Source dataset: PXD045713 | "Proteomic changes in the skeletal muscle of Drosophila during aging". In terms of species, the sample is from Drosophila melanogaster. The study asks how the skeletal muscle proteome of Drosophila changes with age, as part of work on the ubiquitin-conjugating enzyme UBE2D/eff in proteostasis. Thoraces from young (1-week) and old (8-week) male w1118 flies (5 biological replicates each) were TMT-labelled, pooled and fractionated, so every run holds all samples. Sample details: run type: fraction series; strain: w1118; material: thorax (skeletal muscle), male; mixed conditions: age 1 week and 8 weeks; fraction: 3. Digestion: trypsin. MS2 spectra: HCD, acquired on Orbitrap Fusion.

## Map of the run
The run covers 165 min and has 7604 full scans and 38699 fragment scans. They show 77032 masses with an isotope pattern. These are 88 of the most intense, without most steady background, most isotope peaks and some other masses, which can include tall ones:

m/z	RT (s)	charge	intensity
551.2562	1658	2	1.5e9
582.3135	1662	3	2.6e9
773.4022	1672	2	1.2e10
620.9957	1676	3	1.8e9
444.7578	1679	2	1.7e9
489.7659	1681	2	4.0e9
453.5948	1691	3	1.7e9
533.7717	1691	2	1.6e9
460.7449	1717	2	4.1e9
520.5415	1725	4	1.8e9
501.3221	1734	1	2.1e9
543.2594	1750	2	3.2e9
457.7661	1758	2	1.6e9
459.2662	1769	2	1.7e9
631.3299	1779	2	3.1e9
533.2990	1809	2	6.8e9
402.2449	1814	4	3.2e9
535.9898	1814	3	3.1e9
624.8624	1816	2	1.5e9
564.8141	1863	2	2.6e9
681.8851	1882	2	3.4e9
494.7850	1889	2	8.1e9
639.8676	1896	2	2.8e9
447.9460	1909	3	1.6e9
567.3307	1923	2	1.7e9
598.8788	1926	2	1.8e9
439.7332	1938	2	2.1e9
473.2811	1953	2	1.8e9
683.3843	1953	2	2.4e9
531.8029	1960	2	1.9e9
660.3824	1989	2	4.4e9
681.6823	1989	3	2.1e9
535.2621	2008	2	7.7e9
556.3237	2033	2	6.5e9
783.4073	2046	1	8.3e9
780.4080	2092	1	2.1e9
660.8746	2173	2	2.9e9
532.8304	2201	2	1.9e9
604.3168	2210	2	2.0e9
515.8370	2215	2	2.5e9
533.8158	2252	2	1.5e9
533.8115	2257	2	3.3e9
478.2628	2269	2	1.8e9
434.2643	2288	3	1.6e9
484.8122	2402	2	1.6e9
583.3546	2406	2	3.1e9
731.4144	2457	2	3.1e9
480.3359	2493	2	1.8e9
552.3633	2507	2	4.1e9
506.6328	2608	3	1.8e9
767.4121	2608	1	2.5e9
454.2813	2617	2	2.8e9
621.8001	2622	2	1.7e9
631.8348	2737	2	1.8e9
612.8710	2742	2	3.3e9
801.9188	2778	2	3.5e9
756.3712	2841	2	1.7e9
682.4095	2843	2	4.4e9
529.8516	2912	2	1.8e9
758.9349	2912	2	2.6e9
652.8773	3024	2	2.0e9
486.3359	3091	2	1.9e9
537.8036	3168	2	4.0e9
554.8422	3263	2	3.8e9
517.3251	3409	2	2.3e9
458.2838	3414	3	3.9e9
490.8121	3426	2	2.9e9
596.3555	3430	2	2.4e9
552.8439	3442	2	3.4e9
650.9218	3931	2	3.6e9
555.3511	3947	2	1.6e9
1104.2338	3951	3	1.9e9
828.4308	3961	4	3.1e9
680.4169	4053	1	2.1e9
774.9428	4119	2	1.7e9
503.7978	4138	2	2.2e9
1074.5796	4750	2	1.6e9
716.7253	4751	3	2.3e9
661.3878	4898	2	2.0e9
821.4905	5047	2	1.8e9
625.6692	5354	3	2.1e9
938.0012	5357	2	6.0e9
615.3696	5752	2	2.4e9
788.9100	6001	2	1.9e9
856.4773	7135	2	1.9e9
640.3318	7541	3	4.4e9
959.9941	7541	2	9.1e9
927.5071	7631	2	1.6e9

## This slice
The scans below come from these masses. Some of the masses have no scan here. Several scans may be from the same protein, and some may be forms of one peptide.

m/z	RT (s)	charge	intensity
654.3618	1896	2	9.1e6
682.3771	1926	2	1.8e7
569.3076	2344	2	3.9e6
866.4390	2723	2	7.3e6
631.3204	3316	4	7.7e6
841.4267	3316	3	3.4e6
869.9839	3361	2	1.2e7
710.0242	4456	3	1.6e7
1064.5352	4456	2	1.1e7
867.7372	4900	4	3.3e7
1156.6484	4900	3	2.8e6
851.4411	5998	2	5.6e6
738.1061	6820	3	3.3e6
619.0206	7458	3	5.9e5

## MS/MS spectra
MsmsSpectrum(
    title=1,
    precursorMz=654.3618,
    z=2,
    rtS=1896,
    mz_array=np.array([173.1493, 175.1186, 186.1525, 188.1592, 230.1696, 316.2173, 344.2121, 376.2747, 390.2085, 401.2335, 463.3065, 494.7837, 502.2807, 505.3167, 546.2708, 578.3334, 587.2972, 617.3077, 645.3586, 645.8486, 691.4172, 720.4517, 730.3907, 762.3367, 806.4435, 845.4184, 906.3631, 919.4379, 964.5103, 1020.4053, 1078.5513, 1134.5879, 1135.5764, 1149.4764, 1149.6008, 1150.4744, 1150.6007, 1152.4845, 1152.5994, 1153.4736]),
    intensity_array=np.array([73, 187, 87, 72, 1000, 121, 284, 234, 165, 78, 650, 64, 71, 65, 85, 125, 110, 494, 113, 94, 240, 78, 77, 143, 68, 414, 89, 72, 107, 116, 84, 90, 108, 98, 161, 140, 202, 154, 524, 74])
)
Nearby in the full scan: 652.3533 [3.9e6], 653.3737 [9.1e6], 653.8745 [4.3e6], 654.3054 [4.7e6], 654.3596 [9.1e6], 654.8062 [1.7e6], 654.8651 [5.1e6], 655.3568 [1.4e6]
Identified fragments:
y1 +K(tmt)	376.2747
y2 +S	463.3065
y3 +D	578.3334
y4 +L	691.4172
y5 +D	806.4435
y7 +GT	964.5103
b1 +(tmt)-N	344.2121
b2 +G	401.2335
b3 +T	502.2807
b4 +D	617.3077
b5 +L	730.3907
b6 +D	845.4184
a1	316.2173
precursor-H2O++	645.3586
precursor-NH3++	645.8486
tag ion	230.1696
Sequences that fit:
* (tmt)-NGTDLDSK(tmt) (0.99)

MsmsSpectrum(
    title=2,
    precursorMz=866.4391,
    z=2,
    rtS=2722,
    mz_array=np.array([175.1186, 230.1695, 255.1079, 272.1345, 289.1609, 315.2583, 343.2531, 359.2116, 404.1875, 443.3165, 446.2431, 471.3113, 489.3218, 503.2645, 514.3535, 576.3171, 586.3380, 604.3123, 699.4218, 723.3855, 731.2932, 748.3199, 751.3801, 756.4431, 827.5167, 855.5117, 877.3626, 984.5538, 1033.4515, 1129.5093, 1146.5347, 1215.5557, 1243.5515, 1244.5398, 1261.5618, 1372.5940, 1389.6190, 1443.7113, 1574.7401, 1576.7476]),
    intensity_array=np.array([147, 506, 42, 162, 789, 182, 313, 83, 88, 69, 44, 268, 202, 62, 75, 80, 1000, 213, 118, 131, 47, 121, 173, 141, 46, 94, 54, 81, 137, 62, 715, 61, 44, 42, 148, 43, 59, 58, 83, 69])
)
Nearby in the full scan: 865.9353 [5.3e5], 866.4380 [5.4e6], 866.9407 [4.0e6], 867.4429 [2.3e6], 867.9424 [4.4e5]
Identified fragments:
y1 +R	175.1186
y2 +N	289.1609
y3 +D	404.1875
y6 +NTE	748.3199
y7 +E	877.3626
y9 +GV	1033.4515
y10 +I	1146.5347
y11 +D	1261.5618
y12 +Q	1389.6190
b1 +(tmt)-L	343.2531
b2 +Q	471.3113
b3 +D	586.3380
b4 +I	699.4218
b5 +G	756.4431
b6 +V	855.5117
b7 +E	984.5538
b11	1443.7113
y2-NH3	272.1345
y6-NH3	731.2932
y10-NH3	1129.5093
y11-H2O	1243.5515
y11-NH3	1244.5398
y12-NH3	1372.5940
a1	315.2583
a2	443.3165
a6	827.5167
tag ion	230.1695
Sequences that fit:
* (tmt)-LQDIGVENTEDNR (0.99)

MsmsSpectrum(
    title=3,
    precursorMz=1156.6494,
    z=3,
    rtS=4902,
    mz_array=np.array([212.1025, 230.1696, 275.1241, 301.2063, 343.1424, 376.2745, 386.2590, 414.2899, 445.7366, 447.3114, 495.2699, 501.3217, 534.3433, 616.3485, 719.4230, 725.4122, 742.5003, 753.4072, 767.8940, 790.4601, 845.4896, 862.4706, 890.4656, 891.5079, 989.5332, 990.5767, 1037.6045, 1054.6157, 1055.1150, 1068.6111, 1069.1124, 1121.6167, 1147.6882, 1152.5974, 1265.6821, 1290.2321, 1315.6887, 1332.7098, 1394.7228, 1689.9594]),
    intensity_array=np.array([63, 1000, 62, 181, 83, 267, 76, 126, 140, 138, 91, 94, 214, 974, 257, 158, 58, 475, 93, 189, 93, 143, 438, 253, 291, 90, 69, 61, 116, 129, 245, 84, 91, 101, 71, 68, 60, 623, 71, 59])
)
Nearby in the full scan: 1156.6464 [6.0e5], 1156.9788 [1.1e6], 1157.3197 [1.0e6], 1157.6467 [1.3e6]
Identified fragments:
y1 +K(tmt)	376.2745
y2 +A	447.3114
y3 +S	534.3433
y5 +GQ	719.4230
y6 +A	790.4601
y7 +T	891.5079
y8 +V	990.5767
y9 +M	1121.6167
y11 +PN	1332.7098
y12 +K(tmt)	1689.9594
y12++	845.4896
y16++	1037.6045
b1 +(tmt)-A	301.2063
b2 +L	414.2899
b3 +S	501.3217
b4 +D	616.3485
b5 +H	753.4072
b6 +H	890.4656
b6++	445.7366
b7 +V	989.5332
b7++	495.2699
b8 +Y	1152.5974
b9 +L	1265.6821
b10 +E	1394.7228
b15++	1068.6111
y11-NH3	1315.6887
b12-H2O++	767.8940
a5	725.4122
a6	862.4706
int PN	212.1025
int HH	275.1241
int PNM	343.1424
tag ion	230.1696
b15++ isotope	1069.1124
Sequences that fit:
* (tmt)-ALSDHHVYLEGTLLK(tmt)PNMVTAGQSAK(tmt) (0.99)

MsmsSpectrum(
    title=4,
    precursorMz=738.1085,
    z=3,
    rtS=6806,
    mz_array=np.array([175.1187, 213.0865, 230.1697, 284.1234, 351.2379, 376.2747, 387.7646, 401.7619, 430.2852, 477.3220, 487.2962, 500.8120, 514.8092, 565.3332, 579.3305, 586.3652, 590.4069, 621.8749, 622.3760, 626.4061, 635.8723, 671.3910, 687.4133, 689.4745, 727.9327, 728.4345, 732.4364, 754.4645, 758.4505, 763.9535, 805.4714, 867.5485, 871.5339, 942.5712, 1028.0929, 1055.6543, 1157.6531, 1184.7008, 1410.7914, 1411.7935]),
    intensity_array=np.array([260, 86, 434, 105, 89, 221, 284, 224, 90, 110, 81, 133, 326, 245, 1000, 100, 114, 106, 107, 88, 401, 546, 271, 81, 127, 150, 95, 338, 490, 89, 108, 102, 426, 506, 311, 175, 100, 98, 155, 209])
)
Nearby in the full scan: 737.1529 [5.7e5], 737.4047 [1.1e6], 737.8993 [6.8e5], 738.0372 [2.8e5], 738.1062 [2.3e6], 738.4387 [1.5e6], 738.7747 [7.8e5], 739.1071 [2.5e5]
Identified fragments:
y1 +R	175.1187
y4 +QAL	487.2962
y5 +V	586.3652
y6 +T	687.4133
y7 +A	758.4505
y8 +L	871.5339
y9 +A	942.5712
y10 +I	1055.6543
y11 +E	1184.7008
y13 +PE	1410.7914
b2++ +(tmt)-K(tmt)N	351.2379
b3++ +T	401.7619
b5++ +PE	514.8092
b6 +E	1157.6531
b6++	579.3305
b7++ +I	635.8723
b8++ +A	671.3910
b9++ +L	727.9327
precursor-NH3+++	732.4364
tag ion	230.1697
b9++ isotope	728.4345
y13 isotope	1411.7935
Sequences that fit:
* (tmt)-K(tmt)NTPEEIALATVQALR (0.99)

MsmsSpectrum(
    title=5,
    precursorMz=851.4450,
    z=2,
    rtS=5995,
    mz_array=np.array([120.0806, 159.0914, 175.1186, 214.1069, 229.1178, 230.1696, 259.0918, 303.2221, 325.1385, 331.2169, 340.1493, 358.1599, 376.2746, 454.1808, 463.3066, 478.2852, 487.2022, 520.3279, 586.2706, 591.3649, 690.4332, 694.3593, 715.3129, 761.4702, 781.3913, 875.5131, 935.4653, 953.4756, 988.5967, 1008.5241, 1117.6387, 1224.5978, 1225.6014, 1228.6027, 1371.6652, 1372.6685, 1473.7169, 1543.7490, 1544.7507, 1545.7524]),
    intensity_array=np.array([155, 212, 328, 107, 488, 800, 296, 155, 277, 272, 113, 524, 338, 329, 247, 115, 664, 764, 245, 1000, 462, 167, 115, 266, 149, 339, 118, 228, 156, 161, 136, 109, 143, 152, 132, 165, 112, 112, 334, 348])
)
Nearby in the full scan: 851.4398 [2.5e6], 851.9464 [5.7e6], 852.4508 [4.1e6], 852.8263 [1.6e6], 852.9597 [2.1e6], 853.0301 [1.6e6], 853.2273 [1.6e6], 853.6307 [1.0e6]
Identified fragments:
y1 +R	175.1186
y8	1008.5241
y10 +SE	1224.5978
y11 +F	1371.6652
b1 +(tmt)-T	331.2169
b2 +F	478.2852
b4 +SE	694.3593
b5 +S	781.3913
b7 +AT	953.4756
b9 +FQ	1228.6027
b7-H2O	935.4653
a1	303.2221
immonium F	120.0806
immonium W	159.0914
tag ion	230.1696
y10 isotope	1225.6014
y11 isotope	1372.6685
Sequences that fit:
* (tmt)-TFSESATFQWLR (0.99)

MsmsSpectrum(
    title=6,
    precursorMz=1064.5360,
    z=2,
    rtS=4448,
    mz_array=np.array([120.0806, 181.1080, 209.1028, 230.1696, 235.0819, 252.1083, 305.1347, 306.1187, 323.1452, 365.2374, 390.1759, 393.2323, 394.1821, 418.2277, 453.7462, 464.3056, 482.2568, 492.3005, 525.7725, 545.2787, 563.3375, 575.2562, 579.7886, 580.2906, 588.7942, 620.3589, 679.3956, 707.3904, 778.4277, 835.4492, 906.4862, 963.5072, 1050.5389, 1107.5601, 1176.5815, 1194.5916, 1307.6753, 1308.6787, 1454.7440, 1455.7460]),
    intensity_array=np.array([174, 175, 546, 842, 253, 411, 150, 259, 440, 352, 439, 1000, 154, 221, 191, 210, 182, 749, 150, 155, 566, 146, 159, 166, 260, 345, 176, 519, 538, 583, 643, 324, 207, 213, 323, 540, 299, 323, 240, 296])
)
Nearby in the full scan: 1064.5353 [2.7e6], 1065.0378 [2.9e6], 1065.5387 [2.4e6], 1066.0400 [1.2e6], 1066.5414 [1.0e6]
Identified fragments:
y3 +HAY	390.1759
y5 +AN	575.2562
b1 +(tmt)-Y	393.2323
b2 +V	492.3005
b3 +A	563.3375
b4 +G	620.3589
b5 +S	707.3904
b6 +A	778.4277
b7 +G	835.4492
b8 +A	906.4862
b9 +G	963.5072
b10 +S	1050.5389
b11 +G	1107.5601
b12 +S	1194.5916
b13 +L	1307.6753
b14 +F	1454.7440
b12-H2O	1176.5815
a1	365.2374
a2	464.3056
a5	679.3956
int HA-CO	181.1080
int HA	209.1028
int NH	252.1083
int ANH	323.1452
int ANHA	394.1821
immonium F	120.0806
tag ion	230.1696
b13 isotope	1308.6787
b14 isotope	1455.7460
Sequences that fit:
* (tmt)-YVAGSAGAGSGSLFVANHAY (0.99)

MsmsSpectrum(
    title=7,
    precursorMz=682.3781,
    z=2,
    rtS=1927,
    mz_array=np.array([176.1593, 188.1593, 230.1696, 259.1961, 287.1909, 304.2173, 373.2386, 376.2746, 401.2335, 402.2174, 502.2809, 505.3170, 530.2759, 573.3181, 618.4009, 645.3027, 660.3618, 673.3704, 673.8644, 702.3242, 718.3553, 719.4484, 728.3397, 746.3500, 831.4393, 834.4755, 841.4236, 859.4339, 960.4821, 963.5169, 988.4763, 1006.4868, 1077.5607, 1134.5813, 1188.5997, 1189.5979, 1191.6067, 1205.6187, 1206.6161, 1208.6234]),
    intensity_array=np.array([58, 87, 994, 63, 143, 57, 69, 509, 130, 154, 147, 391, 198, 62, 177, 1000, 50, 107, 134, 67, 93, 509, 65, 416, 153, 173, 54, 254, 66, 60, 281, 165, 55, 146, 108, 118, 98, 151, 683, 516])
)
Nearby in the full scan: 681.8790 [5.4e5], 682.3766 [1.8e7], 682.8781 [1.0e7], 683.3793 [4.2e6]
Identified fragments:
y1 +K(tmt)	376.2746
y2 +E	505.3170
y3 +I	618.4009
y4 +T	719.4484
y7 +DNE	1077.5607
b1 +(tmt)-G	287.1909
b2 +D	402.2174
b4 +NE	645.3027
b5 +T	746.3500
b6 +I	859.4339
b7 +E	988.4763
y7-H2O++	530.2759
b5-H2O	728.3397
b6-H2O	841.4236
a1	259.1961
a5	718.3553
a6	831.4393
a7	960.4821
precursor-H2O++	673.3704
precursor-NH3++	673.8644
tag ion	230.1696
Sequences that fit:
* (tmt)-GDNETIEK(tmt) (0.65)
* another sequence or form (0.35)

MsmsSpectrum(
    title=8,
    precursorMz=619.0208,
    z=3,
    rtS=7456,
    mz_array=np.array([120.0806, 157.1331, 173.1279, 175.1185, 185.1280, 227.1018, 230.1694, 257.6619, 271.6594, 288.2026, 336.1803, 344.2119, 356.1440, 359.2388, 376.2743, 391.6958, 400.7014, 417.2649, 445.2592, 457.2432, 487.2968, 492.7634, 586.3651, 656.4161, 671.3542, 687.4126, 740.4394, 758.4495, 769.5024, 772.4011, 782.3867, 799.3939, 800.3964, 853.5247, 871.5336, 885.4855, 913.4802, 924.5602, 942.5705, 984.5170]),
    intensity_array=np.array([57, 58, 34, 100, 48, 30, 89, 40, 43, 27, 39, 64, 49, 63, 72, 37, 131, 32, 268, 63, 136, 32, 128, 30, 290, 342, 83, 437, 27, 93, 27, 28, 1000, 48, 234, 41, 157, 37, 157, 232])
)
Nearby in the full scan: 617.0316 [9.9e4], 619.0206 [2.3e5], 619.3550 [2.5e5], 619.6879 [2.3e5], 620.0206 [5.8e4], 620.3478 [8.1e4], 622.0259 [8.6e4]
Compared with scan 4, this peptide measures about 357.26 Da lighter. Recurring here: scan 4's y1, y4, y5, y6, y7, y8 and y9. Moved by the same mass: that scan's b6 to 800.3964 (b5 here).
Identified fragments:
y1 +R	175.1185
y2 +L	288.2026
y3 +A	359.2388
y4 +Q	487.2968
y5 +V	586.3651
y6 +T	687.4126
y7 +A	758.4495
y8 +L	871.5336
y9 +A	942.5705
b1 +(tmt)-N	344.2119
b2 +T	445.2592
b4 +PE	671.3542
b5 +E	800.3964
b6 +I	913.4802
b7 +A	984.5170
y7-H2O	740.4394
y8-H2O	853.5247
y9-H2O	924.5602
b5-H2O	782.3867
a2	417.2649
a5	772.4011
a6	885.4855
int IA-CO	157.1331
int IA	185.1280
int PE	227.1018
int PEE	356.1440
tag ion	230.1694
Sequences that fit:
* (tmt)-NTPEEIALATVQALR (0.99)

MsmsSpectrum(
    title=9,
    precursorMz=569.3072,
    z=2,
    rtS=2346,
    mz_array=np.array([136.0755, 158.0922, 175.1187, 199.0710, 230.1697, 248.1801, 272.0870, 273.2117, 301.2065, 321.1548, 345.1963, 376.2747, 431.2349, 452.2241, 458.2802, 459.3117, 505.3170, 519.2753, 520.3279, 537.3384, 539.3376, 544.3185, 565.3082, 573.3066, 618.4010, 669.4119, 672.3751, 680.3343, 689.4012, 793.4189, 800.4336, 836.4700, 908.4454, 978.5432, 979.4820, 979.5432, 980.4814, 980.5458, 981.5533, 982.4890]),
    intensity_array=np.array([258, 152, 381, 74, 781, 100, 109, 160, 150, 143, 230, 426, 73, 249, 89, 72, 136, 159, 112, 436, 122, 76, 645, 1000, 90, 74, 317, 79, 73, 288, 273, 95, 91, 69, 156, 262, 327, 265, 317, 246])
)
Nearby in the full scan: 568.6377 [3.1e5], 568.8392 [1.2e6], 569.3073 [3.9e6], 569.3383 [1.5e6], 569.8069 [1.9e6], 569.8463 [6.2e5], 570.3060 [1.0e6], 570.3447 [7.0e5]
Identified fragments:
y1 +R	175.1187
y4 +VQY	565.3082
y5 +D	680.3343
y6 +I	793.4189
b1 +(tmt)-D	345.1963
b2 +I	458.2802
b3 +D	573.3066
b4 +V	672.3751
b5 +Q	800.4336
y1-NH3	158.0922
y2-NH3	321.1548
immonium Y	136.0755
tag ion	230.1697
Sequences that fit:
* (tmt)-DIDVQYR (0.99)

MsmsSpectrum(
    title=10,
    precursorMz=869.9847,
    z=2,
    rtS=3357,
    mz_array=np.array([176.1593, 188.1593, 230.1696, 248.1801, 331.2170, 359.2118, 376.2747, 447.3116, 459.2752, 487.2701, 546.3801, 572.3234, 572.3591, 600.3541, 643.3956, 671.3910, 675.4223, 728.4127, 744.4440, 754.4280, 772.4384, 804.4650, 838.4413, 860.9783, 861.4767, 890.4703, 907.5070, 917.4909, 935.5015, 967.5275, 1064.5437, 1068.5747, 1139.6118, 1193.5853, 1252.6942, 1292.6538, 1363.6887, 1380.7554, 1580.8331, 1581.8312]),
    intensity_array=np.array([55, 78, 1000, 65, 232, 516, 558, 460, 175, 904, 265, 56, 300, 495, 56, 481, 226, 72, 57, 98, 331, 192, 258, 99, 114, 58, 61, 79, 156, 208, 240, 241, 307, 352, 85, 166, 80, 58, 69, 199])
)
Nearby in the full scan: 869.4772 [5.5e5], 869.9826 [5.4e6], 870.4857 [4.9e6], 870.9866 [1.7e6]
Identified fragments:
y1 +K(tmt)	376.2747
y2 +A	447.3116
y3 +V	546.3801
y4 +E	675.4223
y5 +E	804.4650
y6 +Y	967.5275
y7 +T	1068.5747
y8 +A	1139.6118
y9 +I	1252.6942
y10 +Q	1380.7554
b1 +(tmt)-E	359.2118
b2 +Q	487.2701
b3 +I	600.3541
b4 +A	671.3910
b5 +T	772.4384
b6 +Y	935.5015
b7 +E	1064.5437
b8 +E	1193.5853
b9 +V	1292.6538
b10 +A	1363.6887
b5-H2O	754.4280
b6-H2O	917.4909
a1	331.2170
a2	459.2752
a3	572.3591
a4	643.3956
a5	744.4440
a6	907.5070
precursor-H2O++	860.9783
precursor-NH3++	861.4767
tag ion	230.1696
Sequences that fit:
* (tmt)-EQIATYEEVAK(tmt) (0.99)

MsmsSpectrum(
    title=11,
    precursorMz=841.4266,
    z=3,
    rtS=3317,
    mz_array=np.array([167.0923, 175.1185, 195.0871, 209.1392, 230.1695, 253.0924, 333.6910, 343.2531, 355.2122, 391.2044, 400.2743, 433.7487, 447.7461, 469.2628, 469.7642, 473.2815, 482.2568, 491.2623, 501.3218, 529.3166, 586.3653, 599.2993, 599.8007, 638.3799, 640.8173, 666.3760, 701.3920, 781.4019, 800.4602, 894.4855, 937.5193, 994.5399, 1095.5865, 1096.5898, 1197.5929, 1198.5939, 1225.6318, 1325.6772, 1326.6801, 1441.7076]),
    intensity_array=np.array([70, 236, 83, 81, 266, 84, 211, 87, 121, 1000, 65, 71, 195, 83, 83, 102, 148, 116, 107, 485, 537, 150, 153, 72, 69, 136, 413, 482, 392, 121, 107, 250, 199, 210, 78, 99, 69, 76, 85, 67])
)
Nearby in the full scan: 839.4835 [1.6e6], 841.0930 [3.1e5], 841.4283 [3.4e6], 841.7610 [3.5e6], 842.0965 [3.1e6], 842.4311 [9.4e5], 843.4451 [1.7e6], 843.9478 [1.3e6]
Identified fragments:
y1 +R	175.1185
y4 +NIA	473.2815
y5 +I	586.3653
y6 +D	701.3920
y7 +V	800.4602
y8 +H	937.5193
y8++	469.2628
y9 +G	994.5399
y10 +T	1095.5865
y12 +TE	1325.6772
b1 +(tmt)-L	343.2531
b2 +G	400.2743
b3 +E	529.3166
b4 +H	666.3760
b4++	333.6910
b5 +D	781.4019
b5++	391.2044
b6 +L	894.4855
b6++	447.7461
b7++ +S	491.2623
b9 +TD	1197.5929
b9++	599.2993
b7-H2O++	482.2568
b10-H2O++	640.8173
a3	501.3218
a4	638.3799
int GH-CO	167.0923
int GH	195.0871
int HD	253.0924
tag ion	230.1695
y8++ isotope	469.7642
b9++ isotope	599.8007
y10 isotope	1096.5898
b9 isotope	1198.5939
y12 isotope	1326.6801
Sequences that fit:
* (tmt)-LGEHDLSTDTETGHVDINIAR (0.99)

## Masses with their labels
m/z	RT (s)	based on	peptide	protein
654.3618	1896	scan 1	(tmt)-NGTDLDSK(tmt)	metro
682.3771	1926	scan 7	(tmt)-GDNETIEK(tmt) (uncertain)	-
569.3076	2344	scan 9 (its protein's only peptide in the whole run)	(tmt)-DIDVQYR	Inhibitor of growth protein (Q9VEF5) (rests on one peptide)
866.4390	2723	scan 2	(tmt)-LQDIGVENTEDNR	Ald1
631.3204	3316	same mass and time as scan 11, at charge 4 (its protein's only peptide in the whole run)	(tmt)-LGEHDLSTDTETGHVDINIAR	CLIP domain-containing serine protease (Q8SXG6) (rests on one peptide)
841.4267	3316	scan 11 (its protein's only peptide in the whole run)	(tmt)-LGEHDLSTDTETGHVDINIAR	CLIP domain-containing serine protease (Q8SXG6) (rests on one peptide)
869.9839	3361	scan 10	(tmt)-EQIATYEEVAK(tmt)	metro
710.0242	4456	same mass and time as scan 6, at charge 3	(tmt)-YVAGSAGAGSGSLFVANHAY	Ald1
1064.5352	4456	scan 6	(tmt)-YVAGSAGAGSGSLFVANHAY	Ald1
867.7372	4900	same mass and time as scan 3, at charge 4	(tmt)-ALSDHHVYLEGTLLK(tmt)PNMVTAGQSAK(tmt)	Ald1
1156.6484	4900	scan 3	(tmt)-ALSDHHVYLEGTLLK(tmt)PNMVTAGQSAK(tmt)	Ald1
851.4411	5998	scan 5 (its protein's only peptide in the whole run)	(tmt)-TFSESATFQWLR	sra (rests on one peptide)
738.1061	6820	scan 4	(tmt)-K(tmt)NTPEEIALATVQALR	Ald1
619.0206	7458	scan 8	(tmt)-NTPEEIALATVQALR	Ald1

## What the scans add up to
- Scans 1 and 10: 2 peptides of Menage a trois, isoform A (metro, A1Z8G0). These scans cover residues 317-324 and 371-381 of its 595 residues.
- Scans 2, 3, 4, 6 and 8: 5 peptides of Fructose-bisphosphate aldolase (Ald1, P07764). These scans cover residues 44-56, 216-257 and 342-361 of its 361 residues.